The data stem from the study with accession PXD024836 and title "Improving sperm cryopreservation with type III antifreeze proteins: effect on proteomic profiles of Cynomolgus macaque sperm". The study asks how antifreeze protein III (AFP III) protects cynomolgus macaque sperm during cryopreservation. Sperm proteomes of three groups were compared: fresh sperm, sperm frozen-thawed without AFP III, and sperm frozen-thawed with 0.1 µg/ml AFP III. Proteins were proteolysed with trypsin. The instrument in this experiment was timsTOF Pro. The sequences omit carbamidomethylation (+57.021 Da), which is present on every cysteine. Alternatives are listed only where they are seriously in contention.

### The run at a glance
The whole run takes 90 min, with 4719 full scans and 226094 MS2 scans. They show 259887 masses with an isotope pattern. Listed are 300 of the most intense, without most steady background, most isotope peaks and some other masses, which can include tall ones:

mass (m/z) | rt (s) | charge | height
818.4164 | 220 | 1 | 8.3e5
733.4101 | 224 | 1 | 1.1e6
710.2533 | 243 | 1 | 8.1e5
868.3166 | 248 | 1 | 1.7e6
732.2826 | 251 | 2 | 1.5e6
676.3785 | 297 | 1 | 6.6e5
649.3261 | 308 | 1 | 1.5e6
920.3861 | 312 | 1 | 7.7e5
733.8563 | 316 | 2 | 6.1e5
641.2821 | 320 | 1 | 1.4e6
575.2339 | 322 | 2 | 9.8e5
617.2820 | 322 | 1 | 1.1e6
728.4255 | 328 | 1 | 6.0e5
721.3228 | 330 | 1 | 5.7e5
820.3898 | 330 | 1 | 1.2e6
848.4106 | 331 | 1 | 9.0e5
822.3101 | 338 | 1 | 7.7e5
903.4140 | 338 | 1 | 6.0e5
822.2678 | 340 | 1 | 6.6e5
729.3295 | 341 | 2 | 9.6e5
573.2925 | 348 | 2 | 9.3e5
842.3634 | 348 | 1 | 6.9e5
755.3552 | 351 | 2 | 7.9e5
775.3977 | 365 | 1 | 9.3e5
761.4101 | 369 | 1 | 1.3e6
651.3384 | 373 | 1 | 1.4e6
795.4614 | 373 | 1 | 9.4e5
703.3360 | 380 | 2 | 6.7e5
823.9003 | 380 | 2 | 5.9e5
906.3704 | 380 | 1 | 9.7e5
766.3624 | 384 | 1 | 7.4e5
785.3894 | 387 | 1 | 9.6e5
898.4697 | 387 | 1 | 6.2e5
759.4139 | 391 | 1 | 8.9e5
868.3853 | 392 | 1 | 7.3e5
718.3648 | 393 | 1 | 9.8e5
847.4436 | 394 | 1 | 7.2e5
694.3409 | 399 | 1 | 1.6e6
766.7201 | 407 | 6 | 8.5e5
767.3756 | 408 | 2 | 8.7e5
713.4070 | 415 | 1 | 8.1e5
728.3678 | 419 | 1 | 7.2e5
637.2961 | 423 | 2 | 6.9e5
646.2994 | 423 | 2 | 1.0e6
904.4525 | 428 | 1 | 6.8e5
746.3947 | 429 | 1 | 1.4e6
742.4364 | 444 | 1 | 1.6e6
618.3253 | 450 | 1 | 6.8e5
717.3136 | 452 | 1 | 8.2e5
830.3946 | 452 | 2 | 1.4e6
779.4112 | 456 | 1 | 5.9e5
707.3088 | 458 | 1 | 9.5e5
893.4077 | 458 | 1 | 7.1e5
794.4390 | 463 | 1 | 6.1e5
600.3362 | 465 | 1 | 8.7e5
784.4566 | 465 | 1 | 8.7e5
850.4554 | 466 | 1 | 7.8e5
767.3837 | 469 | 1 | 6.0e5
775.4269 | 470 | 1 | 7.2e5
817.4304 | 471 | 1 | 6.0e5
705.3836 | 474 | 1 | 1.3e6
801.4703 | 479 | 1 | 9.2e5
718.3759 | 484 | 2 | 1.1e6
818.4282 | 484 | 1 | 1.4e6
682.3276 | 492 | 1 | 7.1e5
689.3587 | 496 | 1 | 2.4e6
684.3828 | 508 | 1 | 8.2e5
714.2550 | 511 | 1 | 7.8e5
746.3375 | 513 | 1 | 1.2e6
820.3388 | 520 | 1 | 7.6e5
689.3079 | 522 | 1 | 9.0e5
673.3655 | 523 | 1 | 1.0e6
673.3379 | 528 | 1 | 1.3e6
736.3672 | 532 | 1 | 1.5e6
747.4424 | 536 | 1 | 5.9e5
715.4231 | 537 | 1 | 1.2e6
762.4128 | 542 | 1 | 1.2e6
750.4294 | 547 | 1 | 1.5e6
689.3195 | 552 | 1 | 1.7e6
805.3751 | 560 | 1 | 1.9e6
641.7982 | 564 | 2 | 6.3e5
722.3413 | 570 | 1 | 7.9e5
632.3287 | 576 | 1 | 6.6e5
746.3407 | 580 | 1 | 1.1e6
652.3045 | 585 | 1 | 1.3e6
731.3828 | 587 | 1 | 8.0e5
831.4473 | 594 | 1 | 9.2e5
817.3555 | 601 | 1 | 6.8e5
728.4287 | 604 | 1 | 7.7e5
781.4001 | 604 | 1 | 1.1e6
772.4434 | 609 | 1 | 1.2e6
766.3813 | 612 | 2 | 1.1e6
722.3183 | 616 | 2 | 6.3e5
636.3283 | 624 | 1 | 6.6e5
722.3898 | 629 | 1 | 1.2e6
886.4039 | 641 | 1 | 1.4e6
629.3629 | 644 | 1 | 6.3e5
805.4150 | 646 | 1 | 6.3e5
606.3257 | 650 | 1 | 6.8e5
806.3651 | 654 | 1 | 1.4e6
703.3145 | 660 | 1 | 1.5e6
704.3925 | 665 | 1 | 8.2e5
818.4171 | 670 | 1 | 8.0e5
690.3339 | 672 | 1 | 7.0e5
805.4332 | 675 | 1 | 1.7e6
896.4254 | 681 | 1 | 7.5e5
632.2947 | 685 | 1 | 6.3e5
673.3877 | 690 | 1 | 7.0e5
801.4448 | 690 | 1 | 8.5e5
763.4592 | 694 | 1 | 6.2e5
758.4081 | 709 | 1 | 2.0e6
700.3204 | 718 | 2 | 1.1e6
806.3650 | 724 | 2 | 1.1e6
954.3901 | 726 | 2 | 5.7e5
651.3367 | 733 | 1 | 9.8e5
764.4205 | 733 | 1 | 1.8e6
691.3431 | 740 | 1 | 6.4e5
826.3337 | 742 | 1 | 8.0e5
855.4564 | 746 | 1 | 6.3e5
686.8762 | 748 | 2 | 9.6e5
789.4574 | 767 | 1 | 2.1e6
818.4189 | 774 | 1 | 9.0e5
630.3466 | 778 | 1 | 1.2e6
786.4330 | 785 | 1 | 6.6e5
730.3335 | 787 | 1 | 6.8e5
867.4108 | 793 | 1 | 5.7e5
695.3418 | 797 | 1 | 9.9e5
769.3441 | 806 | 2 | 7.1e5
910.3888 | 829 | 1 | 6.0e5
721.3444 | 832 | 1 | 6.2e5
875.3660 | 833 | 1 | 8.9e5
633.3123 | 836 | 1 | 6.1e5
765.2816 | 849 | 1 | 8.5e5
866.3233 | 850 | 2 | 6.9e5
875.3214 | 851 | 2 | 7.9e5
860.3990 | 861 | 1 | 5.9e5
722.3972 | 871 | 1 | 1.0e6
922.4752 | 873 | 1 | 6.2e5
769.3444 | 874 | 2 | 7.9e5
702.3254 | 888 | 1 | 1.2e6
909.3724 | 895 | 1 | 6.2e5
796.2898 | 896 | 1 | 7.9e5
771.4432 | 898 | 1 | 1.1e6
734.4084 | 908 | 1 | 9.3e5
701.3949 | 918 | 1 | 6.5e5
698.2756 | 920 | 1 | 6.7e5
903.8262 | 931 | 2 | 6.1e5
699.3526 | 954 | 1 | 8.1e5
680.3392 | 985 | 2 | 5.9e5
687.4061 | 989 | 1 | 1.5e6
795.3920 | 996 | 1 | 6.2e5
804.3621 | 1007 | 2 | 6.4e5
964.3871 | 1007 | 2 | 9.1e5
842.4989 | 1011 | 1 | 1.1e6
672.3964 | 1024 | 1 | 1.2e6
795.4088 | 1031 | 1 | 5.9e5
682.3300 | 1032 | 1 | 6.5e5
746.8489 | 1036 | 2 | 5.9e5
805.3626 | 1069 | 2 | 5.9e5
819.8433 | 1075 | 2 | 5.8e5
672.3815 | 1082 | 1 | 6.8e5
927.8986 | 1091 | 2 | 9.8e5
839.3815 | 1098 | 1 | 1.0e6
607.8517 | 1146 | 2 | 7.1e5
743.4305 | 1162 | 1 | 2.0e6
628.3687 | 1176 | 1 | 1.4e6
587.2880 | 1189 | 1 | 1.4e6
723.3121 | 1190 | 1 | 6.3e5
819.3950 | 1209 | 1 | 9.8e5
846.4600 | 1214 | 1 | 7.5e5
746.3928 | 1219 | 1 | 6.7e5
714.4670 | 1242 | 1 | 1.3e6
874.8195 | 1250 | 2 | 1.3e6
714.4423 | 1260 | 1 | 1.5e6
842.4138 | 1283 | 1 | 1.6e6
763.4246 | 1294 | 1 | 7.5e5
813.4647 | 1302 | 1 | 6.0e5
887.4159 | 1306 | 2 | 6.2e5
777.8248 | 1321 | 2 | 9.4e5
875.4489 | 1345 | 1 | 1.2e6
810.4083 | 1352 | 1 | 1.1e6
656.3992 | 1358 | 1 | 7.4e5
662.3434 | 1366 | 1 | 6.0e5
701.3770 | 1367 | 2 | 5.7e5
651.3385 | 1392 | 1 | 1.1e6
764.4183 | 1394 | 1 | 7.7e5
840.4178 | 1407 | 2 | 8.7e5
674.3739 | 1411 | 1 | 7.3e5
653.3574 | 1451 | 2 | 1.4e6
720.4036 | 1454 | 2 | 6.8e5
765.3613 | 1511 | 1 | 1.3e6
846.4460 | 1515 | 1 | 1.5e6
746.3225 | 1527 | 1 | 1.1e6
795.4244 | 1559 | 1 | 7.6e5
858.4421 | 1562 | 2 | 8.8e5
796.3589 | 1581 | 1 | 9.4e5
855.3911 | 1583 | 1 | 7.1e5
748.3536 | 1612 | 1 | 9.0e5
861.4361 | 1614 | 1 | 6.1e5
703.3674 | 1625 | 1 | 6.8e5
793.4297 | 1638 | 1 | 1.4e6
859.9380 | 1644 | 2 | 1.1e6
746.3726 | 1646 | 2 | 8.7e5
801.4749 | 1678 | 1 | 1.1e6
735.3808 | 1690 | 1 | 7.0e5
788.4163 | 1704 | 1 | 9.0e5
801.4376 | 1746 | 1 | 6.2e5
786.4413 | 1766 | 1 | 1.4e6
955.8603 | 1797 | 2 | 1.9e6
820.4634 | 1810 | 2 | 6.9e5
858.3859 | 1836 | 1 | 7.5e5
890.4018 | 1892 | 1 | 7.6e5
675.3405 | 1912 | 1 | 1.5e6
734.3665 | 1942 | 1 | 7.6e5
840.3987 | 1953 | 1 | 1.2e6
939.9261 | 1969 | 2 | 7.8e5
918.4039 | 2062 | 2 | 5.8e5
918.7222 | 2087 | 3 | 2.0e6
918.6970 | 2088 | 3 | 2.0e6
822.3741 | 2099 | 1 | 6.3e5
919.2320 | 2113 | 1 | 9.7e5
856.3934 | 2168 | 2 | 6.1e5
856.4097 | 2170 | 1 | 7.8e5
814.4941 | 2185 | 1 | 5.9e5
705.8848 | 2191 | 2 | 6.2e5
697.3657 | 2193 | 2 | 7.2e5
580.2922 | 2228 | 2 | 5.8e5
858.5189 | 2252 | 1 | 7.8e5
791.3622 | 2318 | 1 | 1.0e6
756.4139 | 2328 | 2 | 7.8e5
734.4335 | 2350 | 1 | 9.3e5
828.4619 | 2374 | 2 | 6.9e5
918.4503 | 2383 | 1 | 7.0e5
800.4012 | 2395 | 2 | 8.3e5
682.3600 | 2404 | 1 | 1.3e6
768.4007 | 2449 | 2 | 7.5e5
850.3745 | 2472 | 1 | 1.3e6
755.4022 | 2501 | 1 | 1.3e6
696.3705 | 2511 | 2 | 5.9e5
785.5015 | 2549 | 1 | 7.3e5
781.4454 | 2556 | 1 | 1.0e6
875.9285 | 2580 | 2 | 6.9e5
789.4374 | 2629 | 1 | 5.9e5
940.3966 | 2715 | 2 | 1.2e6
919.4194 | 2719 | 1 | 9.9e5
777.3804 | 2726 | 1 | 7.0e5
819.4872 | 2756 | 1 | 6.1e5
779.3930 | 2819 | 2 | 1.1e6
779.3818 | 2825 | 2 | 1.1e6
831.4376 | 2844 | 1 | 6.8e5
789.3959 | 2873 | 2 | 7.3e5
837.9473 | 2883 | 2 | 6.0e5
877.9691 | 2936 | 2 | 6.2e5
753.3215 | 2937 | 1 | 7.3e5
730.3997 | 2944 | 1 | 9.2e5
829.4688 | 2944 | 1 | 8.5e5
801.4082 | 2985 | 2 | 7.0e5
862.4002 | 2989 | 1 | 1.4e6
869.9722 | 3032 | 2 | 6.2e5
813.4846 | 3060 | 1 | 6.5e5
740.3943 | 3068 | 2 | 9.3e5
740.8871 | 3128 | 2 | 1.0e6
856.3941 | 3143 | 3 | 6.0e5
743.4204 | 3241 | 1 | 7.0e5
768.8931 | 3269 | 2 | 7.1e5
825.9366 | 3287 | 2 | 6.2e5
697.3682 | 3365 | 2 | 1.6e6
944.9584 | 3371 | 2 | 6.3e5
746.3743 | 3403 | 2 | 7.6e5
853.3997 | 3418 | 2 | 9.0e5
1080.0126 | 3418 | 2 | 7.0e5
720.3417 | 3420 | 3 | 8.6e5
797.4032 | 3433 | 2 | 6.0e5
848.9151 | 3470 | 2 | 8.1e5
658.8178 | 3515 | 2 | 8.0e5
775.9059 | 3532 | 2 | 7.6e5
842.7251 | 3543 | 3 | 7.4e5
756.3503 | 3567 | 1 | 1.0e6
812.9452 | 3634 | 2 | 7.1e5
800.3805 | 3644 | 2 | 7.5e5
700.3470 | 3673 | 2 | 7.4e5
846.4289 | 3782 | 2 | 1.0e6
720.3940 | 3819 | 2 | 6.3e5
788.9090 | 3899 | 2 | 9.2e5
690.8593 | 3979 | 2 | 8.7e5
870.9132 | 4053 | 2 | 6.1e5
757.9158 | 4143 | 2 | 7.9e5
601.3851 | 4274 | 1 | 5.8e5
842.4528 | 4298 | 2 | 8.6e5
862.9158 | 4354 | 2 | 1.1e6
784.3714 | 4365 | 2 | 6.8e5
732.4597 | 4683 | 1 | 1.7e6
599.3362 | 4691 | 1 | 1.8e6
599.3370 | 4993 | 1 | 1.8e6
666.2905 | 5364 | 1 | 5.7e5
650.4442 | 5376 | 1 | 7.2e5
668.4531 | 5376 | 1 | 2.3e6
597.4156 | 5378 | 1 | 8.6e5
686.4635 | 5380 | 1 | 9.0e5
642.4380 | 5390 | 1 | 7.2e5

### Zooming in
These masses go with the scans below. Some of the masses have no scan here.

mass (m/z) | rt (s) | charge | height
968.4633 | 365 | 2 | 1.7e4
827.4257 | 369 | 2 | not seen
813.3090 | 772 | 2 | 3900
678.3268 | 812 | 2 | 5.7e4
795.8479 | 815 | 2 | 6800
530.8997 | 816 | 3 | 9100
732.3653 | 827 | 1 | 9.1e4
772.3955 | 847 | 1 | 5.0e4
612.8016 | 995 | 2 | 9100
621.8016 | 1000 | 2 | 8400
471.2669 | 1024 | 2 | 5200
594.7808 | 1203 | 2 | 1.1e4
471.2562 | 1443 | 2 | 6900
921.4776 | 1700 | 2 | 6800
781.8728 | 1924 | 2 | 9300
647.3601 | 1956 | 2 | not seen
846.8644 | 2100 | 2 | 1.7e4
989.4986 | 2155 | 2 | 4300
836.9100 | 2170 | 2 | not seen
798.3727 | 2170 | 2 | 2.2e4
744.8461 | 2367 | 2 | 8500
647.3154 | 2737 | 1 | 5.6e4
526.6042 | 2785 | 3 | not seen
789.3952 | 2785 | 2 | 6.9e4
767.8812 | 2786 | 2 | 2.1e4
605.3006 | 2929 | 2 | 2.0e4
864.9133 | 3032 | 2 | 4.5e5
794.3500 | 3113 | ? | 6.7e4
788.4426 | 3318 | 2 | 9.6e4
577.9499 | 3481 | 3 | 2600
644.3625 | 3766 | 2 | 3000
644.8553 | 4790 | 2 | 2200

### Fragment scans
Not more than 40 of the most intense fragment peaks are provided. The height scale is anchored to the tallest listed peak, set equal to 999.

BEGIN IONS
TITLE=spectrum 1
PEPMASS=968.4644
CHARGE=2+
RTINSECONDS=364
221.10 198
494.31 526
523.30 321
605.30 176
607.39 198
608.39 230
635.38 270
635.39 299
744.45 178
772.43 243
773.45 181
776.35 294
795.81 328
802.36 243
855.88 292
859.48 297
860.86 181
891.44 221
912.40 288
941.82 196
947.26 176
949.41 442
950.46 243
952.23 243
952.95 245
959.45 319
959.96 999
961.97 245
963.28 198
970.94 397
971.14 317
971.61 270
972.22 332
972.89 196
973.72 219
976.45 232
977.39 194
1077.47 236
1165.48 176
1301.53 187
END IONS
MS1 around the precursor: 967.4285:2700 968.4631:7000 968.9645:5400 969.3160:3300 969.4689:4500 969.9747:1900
What each peak is: 605.30 = y5, 949.41 = y8 +PSC, 1077.47 = y9 +Q, 776.35 = y13++, 635.39 = b6, 772.43 = b7 +H, 859.48 = b8 +S, 607.39 = a6, 744.45 = a7, 959.96 = precursor-NH3++
Suggested sequence: LLGTHLHSQPSCSQQSR (90%)

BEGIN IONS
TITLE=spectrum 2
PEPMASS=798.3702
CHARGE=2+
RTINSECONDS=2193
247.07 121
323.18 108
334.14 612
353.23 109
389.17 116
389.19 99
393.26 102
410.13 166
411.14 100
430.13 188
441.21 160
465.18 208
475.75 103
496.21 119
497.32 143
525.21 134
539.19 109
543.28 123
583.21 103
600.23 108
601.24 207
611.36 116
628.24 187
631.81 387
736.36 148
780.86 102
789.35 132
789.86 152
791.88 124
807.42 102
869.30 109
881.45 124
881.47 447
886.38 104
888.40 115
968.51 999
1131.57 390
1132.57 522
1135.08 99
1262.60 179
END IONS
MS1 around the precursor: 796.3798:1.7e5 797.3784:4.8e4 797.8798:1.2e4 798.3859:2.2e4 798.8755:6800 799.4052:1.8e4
What each peak is: 881.47 = y8, 968.51 = y9 +S, 1131.57 = y10 +Y, 1262.60 = y11 +M, 631.81 = y11++, 334.14 = b3 +AFD, 465.18 = b4 +M, 628.24 = b5 +Y, 807.42 = y7-NH3, 475.75 = y9-H2O++, 869.30 = b8-H2O, 789.86 = precursor-NH3++, 410.13 = DMY internal, 1132.57 = y10 M+1
Suggested sequence: AFDMYSGDVNHLVK (90%)

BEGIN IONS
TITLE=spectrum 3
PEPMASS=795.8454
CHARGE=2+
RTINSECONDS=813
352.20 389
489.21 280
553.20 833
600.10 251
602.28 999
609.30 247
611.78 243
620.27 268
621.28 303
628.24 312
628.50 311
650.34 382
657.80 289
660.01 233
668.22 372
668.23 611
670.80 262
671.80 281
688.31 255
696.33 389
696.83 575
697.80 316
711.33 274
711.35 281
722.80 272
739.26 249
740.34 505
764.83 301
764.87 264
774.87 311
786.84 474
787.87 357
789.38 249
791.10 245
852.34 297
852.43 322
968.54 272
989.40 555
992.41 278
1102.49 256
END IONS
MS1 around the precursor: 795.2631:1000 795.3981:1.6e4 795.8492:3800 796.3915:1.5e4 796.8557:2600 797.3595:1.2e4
What each peak is: 553.20 = y4, 668.23 = y5 +D, 739.26 = y6 +A, 852.34 = y7 +L, 989.40 = y8 +H, 1102.49 = y9 +L, 620.27 = y10++ +H, 670.80 = y11++ +T, 489.21 = b4, 602.28 = b5 +L, 852.43 = b7 +HL, 722.80 = b12++, 786.84 = precursor-H2O++
Suggested sequence: YSTHLHLADDCMK (99%)

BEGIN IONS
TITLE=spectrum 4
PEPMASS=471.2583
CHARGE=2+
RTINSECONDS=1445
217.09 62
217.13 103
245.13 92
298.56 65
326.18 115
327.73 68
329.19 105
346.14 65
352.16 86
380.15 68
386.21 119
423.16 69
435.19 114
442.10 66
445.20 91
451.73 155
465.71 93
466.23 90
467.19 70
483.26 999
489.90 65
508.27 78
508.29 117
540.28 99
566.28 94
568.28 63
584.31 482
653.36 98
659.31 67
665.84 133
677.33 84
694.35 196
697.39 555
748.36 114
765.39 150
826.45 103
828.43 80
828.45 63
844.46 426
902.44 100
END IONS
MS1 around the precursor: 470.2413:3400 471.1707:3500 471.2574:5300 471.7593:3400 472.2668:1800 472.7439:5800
What each peak is: 329.19 = y3 +PGR, 386.21 = y4 +G, 483.26 = y5 +P, 584.31 = y6 +T, 697.39 = y7 +L, 844.46 = y8 +F, 245.13 = b2 +PF, 466.23 = y5-NH3, 826.45 = y8-H2O, 217.13 = a2
Suggested sequence: PFLTPGPGR (99%)

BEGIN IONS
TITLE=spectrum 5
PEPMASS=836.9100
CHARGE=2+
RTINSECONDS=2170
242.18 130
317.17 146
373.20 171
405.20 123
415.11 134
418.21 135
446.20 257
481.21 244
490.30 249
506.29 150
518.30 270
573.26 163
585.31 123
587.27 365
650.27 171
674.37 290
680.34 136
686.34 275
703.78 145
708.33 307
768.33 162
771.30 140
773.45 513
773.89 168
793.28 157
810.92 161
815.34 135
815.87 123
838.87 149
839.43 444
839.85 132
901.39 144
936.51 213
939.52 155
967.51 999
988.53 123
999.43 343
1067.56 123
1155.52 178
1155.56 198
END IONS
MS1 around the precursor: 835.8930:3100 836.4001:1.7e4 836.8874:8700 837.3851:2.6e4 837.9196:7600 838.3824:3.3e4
What each peak is: 650.27 = y5, 999.43 = y8 +VYS, 1155.52 = y10 +GV, 242.18 = b2 +KI, 518.30 = b4 +EF, 674.37 = b6 +GV, 773.45 = b7 +V, 936.51 = b8 +Y, 490.30 = a4
Suggested sequence: KIEFGVVYSCVEDK (90%)

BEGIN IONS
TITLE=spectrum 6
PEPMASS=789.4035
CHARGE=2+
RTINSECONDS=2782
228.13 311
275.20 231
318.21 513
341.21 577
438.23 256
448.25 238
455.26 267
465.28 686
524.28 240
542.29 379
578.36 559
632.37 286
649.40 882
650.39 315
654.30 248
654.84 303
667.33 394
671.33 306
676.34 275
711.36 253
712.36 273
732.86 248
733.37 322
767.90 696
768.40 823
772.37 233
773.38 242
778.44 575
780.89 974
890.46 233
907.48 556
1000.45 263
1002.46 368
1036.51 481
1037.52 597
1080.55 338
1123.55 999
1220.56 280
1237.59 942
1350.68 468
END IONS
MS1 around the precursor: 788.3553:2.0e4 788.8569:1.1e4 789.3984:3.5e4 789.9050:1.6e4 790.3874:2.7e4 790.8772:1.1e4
What each peak is: 318.21 = y2 +K(carb)K, 465.28 = y3 +F, 578.36 = y4 +L, 649.40 = y5 +A, 778.44 = y6 +E, 907.48 = y7 +E, 1036.51 = y8 +E, 1123.55 = y9 +S, 1237.59 = y10 +N, 1350.68 = y11 +L, 732.86 = y12++ +N, 228.13 = b2 +IN, 341.21 = b3 +L, 455.26 = b4 +N, 542.29 = b5 +S, 671.33 = b6 +E, 1000.45 = b9 +EEA, 448.25 = y3-NH3, 632.37 = y5-NH3, 890.46 = y7-NH3, 1220.56 = y10-NH3, 667.33 = y11-NH3++, 438.23 = b4-NH3, 524.28 = b5-H2O, 654.30 = b6-NH3, 780.89 = precursor-NH3++, 733.37 = y12++ M+1, 1037.52 = y8 M+1
Suggested sequence: INLNSEEEALFK(carb)K (90%)

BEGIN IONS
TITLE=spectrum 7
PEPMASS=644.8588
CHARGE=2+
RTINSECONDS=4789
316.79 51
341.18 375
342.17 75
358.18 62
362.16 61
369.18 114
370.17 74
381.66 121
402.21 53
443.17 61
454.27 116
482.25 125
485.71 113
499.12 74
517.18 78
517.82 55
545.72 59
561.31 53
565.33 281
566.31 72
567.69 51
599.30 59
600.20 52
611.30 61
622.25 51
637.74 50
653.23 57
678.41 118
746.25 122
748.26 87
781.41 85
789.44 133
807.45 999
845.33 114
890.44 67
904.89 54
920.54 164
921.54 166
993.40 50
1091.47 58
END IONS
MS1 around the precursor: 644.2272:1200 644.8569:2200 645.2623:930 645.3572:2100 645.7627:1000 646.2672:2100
What each peak is: 565.33 = y5, 678.41 = y6 +L, 807.45 = y7 +E, 920.54 = y8 +I, 369.18 = b4, 482.25 = b5 +I, 611.30 = b6 +E, 781.41 = b8 +LG, 789.44 = y7-H2O, 341.18 = a4, 921.54 = y8 M+1
Suggested sequence: (pyro)-QGSLIELGFLTK (90%)

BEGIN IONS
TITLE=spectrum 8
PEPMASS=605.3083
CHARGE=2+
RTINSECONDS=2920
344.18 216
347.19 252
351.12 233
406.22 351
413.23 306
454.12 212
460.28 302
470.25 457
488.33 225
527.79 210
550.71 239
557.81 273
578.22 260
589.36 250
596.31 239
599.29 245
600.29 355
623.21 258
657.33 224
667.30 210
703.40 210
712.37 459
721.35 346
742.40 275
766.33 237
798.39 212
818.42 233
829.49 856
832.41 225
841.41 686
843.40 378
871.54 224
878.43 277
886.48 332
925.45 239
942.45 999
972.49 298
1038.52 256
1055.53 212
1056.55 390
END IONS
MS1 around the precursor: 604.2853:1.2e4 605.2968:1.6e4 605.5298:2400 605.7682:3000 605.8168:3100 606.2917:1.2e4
What each peak is: 470.25 = y3 +HWK, 599.29 = y4 +E, 712.37 = y5 +L, 841.41 = y6 +E, 942.45 = y7 +T, 1055.53 = y8 +L, 1038.52 = y8-NH3, 596.31 = precursor-H2O++
Suggested sequence: GPLTELEHWK (99%)

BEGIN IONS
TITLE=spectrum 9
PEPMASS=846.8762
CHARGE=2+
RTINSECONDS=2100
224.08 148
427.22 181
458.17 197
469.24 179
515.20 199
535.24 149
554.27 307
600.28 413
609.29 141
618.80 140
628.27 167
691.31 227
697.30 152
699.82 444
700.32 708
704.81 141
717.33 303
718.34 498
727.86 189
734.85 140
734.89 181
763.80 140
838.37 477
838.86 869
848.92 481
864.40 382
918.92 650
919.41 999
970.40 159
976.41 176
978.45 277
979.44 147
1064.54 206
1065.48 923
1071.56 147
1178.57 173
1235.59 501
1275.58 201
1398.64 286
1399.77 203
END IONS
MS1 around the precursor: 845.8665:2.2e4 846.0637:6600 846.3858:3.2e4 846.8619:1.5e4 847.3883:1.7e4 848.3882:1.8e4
What each peak is: 554.27 = y4, 717.33 = y5 +Y, 864.40 = y6 +F, 978.45 = y7 +N, 1065.48 = y8 +S, 1178.57 = y9 +L, 1235.59 = y10 +G, 1398.64 = y11 +Y, 699.82 = y11++, 458.17 = b3 +MYY, 515.20 = b4 +G, 628.27 = b5 +L, 976.41 = b8 +SNF, 700.32 = y5-NH3, 609.29 = y10-H2O++, 691.31 = y11-NH3++, 697.30 = b6-H2O, 600.28 = a5, 838.37 = precursor-NH3++
Suggested sequence: MYYGLSNFYQNHR (99%)

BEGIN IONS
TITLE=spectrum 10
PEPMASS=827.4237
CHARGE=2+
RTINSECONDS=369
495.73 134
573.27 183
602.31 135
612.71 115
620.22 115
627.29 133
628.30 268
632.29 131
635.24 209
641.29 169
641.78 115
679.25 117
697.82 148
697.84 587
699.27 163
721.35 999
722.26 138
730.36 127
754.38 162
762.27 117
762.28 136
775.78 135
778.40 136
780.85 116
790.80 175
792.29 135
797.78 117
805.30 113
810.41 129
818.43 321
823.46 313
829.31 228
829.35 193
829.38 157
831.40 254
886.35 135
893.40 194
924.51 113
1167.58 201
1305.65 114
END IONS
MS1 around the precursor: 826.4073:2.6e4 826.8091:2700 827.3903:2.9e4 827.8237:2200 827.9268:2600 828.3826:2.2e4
What each peak is: 823.46 = y7, 924.51 = y8 +T, 1167.58 = y10 +DQ, 721.35 = y12++ +HH, 602.31 = b5, 730.36 = b6 +Q, 831.40 = b7 +T, 641.29 = b11++, 697.84 = b12++ +I, 754.38 = b13++ +L, 632.29 = b11-H2O++, 818.43 = precursor-H2O++
Suggested sequence: VLHHDQTPESHILK (90%)

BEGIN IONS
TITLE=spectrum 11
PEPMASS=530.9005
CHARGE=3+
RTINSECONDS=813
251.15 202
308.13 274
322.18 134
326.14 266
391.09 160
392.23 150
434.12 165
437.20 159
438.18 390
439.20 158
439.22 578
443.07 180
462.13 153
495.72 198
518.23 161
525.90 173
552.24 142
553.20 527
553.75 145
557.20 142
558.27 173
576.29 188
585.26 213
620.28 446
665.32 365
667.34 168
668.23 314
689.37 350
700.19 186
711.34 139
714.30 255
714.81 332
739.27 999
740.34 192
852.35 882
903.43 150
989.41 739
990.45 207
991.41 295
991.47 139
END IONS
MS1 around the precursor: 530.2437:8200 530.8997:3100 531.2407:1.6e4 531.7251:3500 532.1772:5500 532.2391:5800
Same neutral mass as scan 3, at another charge and at about the same time. Shared peaks include that scan's y4, y5, y6, y7, y8 and y10++.
What each peak is: 438.18 = y3 +CMK, 553.20 = y4 +D, 668.23 = y5 +D, 739.27 = y6 +A, 852.35 = y7 +L, 989.41 = y8 +H, 620.28 = y10++ +HL, 308.13 = STH-H2O internal, 322.18 = HLA internal, 326.14 = STH internal, 439.22 = STHL internal
Suggested sequence: YSTHLHLADDCMK (99%)

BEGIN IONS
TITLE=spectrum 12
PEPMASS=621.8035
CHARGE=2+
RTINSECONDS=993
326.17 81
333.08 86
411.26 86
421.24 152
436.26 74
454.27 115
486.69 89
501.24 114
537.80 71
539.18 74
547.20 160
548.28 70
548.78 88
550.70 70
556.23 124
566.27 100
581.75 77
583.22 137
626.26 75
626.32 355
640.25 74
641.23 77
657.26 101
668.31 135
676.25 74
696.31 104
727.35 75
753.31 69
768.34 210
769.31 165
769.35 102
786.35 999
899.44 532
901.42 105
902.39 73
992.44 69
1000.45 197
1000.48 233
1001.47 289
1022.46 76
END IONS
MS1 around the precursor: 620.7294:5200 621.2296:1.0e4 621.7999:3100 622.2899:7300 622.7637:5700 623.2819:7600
What each peak is: 626.32 = y6, 786.35 = y7 +C, 899.44 = y8 +I, 1000.48 = y9 +T, 768.34 = y7-H2O, 548.28 = y10-H2O++, 548.78 = y10-NH3++, 326.17 = b3-H2O, 1001.47 = y9 M+1
Suggested sequence: ELTICGDLHGK (80%); else EITICGDLHGK (5%)

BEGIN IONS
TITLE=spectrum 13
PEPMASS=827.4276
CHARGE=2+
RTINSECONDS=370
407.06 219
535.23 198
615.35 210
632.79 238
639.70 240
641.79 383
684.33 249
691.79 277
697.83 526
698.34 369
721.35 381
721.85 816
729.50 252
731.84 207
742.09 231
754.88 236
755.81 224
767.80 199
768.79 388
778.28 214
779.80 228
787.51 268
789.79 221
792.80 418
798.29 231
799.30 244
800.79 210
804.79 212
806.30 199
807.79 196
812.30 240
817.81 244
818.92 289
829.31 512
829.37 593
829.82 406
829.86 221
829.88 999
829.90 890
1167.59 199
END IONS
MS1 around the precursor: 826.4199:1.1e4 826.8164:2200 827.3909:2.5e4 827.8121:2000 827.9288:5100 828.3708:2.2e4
What each peak is: none made
Suggested sequence: no reliable match

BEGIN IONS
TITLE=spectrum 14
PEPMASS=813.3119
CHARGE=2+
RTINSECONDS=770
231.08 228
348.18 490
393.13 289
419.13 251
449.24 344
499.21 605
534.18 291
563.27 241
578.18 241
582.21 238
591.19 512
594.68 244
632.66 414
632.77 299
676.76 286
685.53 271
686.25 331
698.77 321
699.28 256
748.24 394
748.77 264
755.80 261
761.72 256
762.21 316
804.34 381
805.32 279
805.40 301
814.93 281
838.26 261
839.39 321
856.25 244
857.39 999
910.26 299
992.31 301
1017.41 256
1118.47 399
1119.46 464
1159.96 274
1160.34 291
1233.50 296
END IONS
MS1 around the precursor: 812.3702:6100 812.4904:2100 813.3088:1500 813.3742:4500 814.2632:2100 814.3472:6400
What each peak is: 348.18 = y3 +SNK, 449.24 = y4 +T, 857.39 = y8, 1017.41 = y9 +C, 1118.47 = y10 +T, 1233.50 = y11 +D, 755.80 = y13++ +NY, 393.13 = b3 +DNY, 839.39 = y8-H2O, 591.19 = b5-H2O, 838.26 = b7-H2O
Suggested sequence: DNYDTCSSSFTSNK (90%)

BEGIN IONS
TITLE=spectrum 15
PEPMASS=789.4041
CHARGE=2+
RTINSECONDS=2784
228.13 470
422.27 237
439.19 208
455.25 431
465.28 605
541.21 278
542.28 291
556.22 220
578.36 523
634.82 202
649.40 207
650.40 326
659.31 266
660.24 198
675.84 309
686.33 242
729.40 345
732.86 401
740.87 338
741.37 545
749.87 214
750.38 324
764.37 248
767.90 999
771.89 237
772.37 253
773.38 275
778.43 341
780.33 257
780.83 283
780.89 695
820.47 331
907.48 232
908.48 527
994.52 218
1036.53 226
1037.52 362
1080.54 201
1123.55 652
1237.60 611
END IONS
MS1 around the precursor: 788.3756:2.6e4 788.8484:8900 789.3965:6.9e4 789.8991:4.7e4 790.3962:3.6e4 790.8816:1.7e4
Same precursor as scan 6 and at about the same time. Shared peaks include scan 6's y4, y5, y6, y7, y8, y9, y10 and y12++.
What each peak is: 465.28 = y3 +FK(carb)K, 578.36 = y4 +L, 649.40 = y5 +A, 778.43 = y6 +E, 907.48 = y7 +E, 1036.53 = y8 +E, 1123.55 = y9 +S, 1237.60 = y10 +N, 675.84 = y11++ +L, 732.86 = y12++ +N, 228.13 = b2 +IN, 455.25 = b4 +LN, 542.28 = b5 +S, 780.89 = precursor-NH3++
Suggested sequence: INLNSEEEALFK(carb)K (80%); else INLNSEEEALFKK(carb) (5%)

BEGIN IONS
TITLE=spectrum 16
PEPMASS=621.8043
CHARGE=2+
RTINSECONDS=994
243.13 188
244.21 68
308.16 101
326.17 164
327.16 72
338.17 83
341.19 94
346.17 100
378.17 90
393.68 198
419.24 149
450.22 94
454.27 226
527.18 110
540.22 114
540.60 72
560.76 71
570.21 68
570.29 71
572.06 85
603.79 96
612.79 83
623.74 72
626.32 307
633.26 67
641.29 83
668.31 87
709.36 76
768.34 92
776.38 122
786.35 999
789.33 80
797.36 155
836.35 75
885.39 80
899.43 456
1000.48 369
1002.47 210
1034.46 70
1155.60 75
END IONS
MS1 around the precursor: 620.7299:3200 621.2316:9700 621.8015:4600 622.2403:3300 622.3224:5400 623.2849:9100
What each peak is: 341.19 = y3 +HGK, 454.27 = y4 +L, 626.32 = y6 +GD, 786.35 = y7 +C, 393.68 = y7++, 899.43 = y8 +I, 450.22 = y8++, 1000.48 = y9 +T, 243.13 = b2 +EL, 789.33 = b7, 768.34 = y7-H2O, 326.17 = b3-H2O
Suggested sequence: ELTICGDLHGK (90%); else EITICGDLHGK (5%)

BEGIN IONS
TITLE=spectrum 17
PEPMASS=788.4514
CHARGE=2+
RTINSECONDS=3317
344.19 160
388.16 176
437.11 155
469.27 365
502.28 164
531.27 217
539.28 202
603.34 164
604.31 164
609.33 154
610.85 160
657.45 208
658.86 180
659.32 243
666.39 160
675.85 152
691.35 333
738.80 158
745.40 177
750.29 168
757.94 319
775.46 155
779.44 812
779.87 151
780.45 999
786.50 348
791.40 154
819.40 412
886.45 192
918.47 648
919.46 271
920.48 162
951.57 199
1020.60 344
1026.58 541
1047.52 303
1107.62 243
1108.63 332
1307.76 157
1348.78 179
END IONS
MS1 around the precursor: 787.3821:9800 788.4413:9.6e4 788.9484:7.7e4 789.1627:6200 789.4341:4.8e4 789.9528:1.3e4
What each peak is: 657.45 = y5, 786.50 = y6 +E, 1020.60 = y8 +AY, 1107.62 = y9 +S, 1348.78 = y11 +IQ, 469.27 = b4, 919.46 = b8, 658.86 = b11++ +IIK(carb), 666.39 = y11-NH3++, 539.28 = b5-NH3, 609.33 = b6-H2O, 779.44 = precursor-H2O++, 1108.63 = y9 M+1
Suggested sequence: QVIQSAYEIIK(carb)LK (55%); else QVIQSAYEIIKLK(carb) (35%)

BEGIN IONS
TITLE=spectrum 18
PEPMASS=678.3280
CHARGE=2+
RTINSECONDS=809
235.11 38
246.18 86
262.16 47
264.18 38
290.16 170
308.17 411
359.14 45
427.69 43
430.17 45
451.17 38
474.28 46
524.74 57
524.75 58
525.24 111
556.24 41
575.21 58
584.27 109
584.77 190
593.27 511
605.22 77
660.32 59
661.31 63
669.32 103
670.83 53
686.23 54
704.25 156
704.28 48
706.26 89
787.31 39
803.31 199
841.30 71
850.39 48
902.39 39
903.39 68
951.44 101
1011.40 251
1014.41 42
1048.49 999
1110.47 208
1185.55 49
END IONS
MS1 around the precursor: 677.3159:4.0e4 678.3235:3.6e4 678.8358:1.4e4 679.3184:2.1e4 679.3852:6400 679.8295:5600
What each peak is: 246.18 = y2 +VK, 474.28 = y4 +EV, 850.39 = y7 +CSE, 951.44 = y8 +T, 1048.49 = y9 +P, 524.75 = y9++, 1185.55 = y10 +H, 593.27 = y10++, 308.17 = b3 +GIH, 1011.40 = b9, 1110.47 = b10 +V, 584.27 = y10-H2O++, 584.77 = y10-NH3++, 290.16 = b3-H2O, 669.32 = precursor-H2O++, 575.21 = PTCSE internal, 704.25 = PTCSEE internal
Suggested sequence: GIHPTCSEEVVK (99%)

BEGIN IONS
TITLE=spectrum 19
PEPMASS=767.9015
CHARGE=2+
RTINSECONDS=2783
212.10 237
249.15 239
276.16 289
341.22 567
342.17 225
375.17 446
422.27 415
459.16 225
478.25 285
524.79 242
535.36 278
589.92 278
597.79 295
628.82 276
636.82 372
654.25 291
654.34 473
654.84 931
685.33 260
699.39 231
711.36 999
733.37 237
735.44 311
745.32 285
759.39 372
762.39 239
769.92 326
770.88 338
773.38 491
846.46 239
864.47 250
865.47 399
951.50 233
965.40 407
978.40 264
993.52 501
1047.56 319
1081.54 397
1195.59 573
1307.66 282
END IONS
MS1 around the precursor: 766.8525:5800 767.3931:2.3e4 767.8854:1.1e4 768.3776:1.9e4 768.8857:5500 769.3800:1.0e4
Relative to scan 6, the neutral mass is about 43.00 Da lighter. The peaks in common include scan 6's b3. Shifted by that mass: that scan's y3 to 422.27, y4 to 535.36, y6 to 735.44, y7 to 864.47, y8 to 993.52.
What each peak is: 422.27 = y3 +FKK, 535.36 = y4 +L, 735.44 = y6 +EA, 864.47 = y7 +E, 993.52 = y8 +E, 597.79 = y10++ +NS, 1307.66 = y11 +L, 654.34 = y11++, 711.36 = y12++ +N, 341.22 = b3 +INL, 846.46 = y7-H2O, 759.39 = precursor-NH3++, 342.17 = NLN internal
Suggested sequence: INLNSEEEALFKK (99%)

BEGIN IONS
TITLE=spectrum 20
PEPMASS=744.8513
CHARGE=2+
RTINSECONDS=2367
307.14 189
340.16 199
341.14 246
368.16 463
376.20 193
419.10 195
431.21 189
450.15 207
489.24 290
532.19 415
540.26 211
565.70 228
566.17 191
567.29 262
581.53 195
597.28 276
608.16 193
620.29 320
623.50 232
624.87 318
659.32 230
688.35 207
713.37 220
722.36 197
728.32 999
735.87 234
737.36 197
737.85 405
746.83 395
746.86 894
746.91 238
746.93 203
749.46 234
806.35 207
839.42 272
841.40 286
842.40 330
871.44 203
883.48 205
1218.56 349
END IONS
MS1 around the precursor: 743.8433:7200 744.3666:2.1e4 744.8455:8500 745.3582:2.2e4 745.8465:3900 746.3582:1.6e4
What each peak is: 540.26 = y4, 597.28 = y5 +G, 728.32 = y6 +M, 841.40 = y7 +I, 1218.56 = y10 +DYV, 659.32 = y11++ +V, 532.19 = b5-NH3
Suggested sequence: NGVDYVIMGMPHR (99%)

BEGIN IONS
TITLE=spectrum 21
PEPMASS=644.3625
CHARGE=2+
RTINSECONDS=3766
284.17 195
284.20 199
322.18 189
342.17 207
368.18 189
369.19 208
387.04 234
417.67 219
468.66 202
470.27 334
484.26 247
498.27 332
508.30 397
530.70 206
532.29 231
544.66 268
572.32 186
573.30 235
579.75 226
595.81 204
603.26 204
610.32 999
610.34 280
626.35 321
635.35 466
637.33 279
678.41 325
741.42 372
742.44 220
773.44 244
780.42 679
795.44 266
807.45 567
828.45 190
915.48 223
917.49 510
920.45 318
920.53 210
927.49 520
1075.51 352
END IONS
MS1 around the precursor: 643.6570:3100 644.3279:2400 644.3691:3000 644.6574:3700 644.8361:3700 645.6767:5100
What each peak is: 508.30 = y4, 678.41 = y6 +LG, 807.45 = y7 +E, 920.53 = y8 +I, 610.32 = b6, 780.42 = b8 +LG, 927.49 = b9 +F, 635.35 = precursor-H2O++
Suggested sequence: QGS(-h2o)LIELGFLTK (35%)

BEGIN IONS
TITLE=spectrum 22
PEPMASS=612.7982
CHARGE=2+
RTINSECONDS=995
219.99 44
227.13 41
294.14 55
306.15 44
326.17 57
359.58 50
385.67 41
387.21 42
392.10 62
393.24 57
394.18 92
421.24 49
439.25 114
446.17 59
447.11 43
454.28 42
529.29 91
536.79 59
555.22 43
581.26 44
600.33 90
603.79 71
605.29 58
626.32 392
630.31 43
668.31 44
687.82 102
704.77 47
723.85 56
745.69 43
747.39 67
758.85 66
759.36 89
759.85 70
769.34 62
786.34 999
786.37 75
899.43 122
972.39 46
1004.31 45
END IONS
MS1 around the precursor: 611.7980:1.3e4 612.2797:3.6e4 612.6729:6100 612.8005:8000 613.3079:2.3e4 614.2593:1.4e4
What each peak is: 454.28 = y4, 626.32 = y6 +GD, 786.34 = y7 +C, 899.43 = y8 +I, 326.17 = b3 +(pyro)-ELT, 439.25 = b4 +I, 421.24 = b4-H2O, 581.26 = b5-H2O, 603.79 = precursor-H2O++, 446.17 = ICGD internal
Suggested sequence: (pyro)-ELTICGDLHGK (30%)

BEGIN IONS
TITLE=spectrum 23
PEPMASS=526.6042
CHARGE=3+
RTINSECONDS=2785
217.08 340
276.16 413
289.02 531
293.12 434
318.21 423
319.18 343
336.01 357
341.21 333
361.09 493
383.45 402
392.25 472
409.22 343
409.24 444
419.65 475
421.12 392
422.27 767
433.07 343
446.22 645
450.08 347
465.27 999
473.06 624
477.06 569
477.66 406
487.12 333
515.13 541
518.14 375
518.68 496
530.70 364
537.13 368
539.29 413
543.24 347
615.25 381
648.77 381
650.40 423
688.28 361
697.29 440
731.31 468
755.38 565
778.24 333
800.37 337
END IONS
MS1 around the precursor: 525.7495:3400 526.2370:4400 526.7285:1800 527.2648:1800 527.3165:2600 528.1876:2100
What each peak is: none made
Suggested sequence: unassigned

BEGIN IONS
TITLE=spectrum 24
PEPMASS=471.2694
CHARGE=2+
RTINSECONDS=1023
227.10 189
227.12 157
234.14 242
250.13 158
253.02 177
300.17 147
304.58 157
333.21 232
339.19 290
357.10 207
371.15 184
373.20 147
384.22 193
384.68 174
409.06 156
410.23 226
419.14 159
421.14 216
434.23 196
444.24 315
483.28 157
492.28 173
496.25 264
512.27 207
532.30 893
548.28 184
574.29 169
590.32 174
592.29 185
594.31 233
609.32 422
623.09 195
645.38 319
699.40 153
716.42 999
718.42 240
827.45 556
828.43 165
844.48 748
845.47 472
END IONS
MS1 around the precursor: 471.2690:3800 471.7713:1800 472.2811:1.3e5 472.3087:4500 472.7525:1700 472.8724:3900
What each peak is: 234.14 = y2 +SK, 333.21 = y3 +V, 532.30 = y5 +AQ, 645.38 = y6 +I, 716.42 = y7 +A, 844.48 = y8 +Q, 410.23 = b4, 609.32 = b6 +AQ, 444.24 = y4-NH3, 699.40 = y7-NH3, 827.45 = y8-NH3, 592.29 = b6-NH3, 384.22 = QAIA internal
Suggested sequence: PQAIAQVSK (99%)

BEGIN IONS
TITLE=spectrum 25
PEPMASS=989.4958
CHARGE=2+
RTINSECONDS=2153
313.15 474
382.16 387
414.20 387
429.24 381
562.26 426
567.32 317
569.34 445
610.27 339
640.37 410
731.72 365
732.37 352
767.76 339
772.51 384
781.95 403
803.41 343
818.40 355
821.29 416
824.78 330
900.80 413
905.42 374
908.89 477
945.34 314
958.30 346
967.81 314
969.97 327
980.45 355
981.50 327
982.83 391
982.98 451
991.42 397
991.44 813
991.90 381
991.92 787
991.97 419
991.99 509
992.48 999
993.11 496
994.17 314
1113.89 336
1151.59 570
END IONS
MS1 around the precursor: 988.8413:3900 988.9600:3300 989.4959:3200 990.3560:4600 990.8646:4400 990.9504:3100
What each peak is: 569.34 = y5, 640.37 = y6 +A, 1151.59 = y11, 313.15 = b3 +PQS, 981.50 = b10, 803.41 = b16++
Suggested sequence: PQSVSLQSGPGHYAVPTPR (50%)

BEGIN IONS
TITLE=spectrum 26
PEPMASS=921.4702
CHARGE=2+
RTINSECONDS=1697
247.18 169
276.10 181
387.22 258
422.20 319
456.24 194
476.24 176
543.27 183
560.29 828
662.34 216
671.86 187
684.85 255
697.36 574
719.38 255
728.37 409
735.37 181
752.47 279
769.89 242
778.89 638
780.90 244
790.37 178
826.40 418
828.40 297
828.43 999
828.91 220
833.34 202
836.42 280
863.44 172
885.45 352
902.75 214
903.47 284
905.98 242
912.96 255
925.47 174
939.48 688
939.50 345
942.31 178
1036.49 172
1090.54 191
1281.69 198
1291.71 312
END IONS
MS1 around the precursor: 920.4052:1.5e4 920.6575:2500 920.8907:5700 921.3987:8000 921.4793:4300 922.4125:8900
What each peak is: 560.29 = y5, 697.36 = y6 +H, 826.40 = y7 +E, 939.50 = y8 +L, 1281.69 = y11 +TQI, 684.85 = y12++ +S, 728.37 = y13++ +S, 778.89 = y14++ +T, 828.43 = y15++ +V, 387.22 = b4, 662.34 = b7 +SST, 903.47 = b9 +QI, 719.38 = y13-H2O++, 769.89 = y14-H2O++, 456.24 = b5-H2O, 543.27 = b6-H2O, 885.45 = b9-H2O, 790.37 = b15-NH3++, 912.96 = precursor-NH3++
Suggested sequence: SVVTSSTQILEHQDAVK (99%)

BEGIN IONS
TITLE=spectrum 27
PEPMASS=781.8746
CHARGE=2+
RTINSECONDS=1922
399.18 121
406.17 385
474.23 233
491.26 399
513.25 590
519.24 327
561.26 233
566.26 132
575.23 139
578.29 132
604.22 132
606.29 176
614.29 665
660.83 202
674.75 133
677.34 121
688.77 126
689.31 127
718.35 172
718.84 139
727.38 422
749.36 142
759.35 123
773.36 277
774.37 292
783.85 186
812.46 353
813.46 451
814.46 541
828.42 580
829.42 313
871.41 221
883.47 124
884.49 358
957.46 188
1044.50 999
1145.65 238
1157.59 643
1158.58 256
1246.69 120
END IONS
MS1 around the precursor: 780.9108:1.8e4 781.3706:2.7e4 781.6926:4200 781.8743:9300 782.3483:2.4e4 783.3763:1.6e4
What each peak is: 513.25 = y4, 614.29 = y5 +T, 727.38 = y6 +L, 828.42 = y7 +T, 957.46 = y8 +E, 1044.50 = y9 +S, 1157.59 = y10 +L, 660.83 = y11++ +Y, 406.17 = b4, 606.29 = b6 +LS, 578.29 = a6, 773.36 = precursor-NH3++
Suggested sequence: GANYLSETLTSHNR (99%)

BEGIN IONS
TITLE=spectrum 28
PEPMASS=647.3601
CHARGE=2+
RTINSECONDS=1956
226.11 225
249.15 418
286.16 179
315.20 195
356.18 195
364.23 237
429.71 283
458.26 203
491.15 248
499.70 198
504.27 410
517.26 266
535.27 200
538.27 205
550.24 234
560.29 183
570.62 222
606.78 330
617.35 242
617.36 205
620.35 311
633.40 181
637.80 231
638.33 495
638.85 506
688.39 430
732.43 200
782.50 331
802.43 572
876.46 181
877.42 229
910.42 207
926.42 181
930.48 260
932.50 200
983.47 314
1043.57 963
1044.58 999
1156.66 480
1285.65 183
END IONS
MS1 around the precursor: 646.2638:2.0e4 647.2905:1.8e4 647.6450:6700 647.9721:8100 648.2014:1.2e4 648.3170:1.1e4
What each peak is: 504.27 = y4, 617.36 = y5 +I, 688.39 = y6 +A, 802.43 = y7 +N, 930.48 = y8 +Q, 1043.57 = y9 +I, 1156.66 = y10 +L, 364.23 = b3 +HLI, 638.85 = precursor-NH3++, 1044.58 = y9 M+1
Suggested sequence: HLIQNAIIESR (99%)

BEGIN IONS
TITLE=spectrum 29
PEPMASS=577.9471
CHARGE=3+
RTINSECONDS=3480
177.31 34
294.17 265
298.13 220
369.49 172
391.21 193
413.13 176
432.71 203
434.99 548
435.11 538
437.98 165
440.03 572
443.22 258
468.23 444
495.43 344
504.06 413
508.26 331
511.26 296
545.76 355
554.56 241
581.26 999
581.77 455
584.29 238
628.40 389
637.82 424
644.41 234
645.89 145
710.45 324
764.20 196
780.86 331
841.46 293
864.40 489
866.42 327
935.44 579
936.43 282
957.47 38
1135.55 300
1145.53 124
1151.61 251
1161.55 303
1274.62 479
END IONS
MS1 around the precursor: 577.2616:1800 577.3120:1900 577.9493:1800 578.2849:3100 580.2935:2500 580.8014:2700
What each peak is: 294.17 = b2 +RH, 391.21 = b3 +P, 864.40 = b6 +YFY, 432.71 = b6++, 935.44 = b7 +A, 468.23 = b7++, 1161.55 = b9 +PE, 581.26 = b9++, 1274.62 = b10 +L, 637.82 = b10++, 866.42 = precursor++
Suggested sequence: RHPYFYAPELLYY (98%)

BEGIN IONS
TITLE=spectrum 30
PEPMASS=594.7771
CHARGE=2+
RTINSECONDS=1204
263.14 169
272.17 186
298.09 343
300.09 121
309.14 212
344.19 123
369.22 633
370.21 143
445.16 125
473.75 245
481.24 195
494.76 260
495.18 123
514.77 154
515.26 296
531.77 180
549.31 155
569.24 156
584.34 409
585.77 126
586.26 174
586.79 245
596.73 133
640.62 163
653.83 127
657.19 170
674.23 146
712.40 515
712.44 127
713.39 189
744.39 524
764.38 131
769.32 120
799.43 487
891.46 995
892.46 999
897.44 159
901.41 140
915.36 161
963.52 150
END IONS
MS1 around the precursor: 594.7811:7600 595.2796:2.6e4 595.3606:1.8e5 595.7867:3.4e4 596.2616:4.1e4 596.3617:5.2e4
What each peak is: 744.39 = y6, 891.46 = y7 +F, 514.77 = y8++ +H, 298.09 = b2 +CH, 445.16 = b3 +F, 674.23 = b5 +DN, 915.36 = b7 +QL, 657.19 = b5-NH3, 585.77 = precursor-H2O++, 586.26 = precursor-NH3++, 892.46 = y7 M+1
Suggested sequence: CHFDNQLVR (95%)

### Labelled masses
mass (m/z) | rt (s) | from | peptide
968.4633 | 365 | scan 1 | LLGTHLHSQPSCSQQSR
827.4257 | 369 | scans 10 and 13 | VLHHDQTPESHILK
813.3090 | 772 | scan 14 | DNYDTCSSSFTSNK
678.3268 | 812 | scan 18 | GIHPTCSEEVVK
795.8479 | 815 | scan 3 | YSTHLHLADDCMK
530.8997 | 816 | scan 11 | YSTHLHLADDCMK
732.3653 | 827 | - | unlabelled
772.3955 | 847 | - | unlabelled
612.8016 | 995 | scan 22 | (pyro)-ELTICGDLHGK (only a guess)
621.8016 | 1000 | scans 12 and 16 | ELTICGDLHGK
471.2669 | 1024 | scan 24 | PQAIAQVSK
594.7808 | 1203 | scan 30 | CHFDNQLVR
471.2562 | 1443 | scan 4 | PFLTPGPGR
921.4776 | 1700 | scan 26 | SVVTSSTQILEHQDAVK
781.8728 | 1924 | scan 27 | GANYLSETLTSHNR
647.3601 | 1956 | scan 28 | HLIQNAIIESR
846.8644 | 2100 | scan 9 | MYYGLSNFYQNHR
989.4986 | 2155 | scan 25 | PQSVSLQSGPGHYAVPTPR (uncertain)
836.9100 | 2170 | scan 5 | KIEFGVVYSCVEDK
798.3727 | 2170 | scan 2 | AFDMYSGDVNHLVK
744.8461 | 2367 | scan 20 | NGVDYVIMGMPHR
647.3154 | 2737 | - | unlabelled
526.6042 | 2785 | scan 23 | unlabelled
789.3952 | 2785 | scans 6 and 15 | INLNSEEEALFK(carb)K
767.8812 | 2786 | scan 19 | INLNSEEEALFKK
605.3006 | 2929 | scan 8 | GPLTELEHWK
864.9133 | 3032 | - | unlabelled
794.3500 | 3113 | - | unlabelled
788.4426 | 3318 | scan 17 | QVIQSAYEIIK(carb)LK (site uncertain)
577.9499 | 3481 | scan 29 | RHPYFYAPELLYY
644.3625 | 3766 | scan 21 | QGS(-h2o)LIELGFLTK (only a guess)
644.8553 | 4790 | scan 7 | (pyro)-QGSLIELGFLTK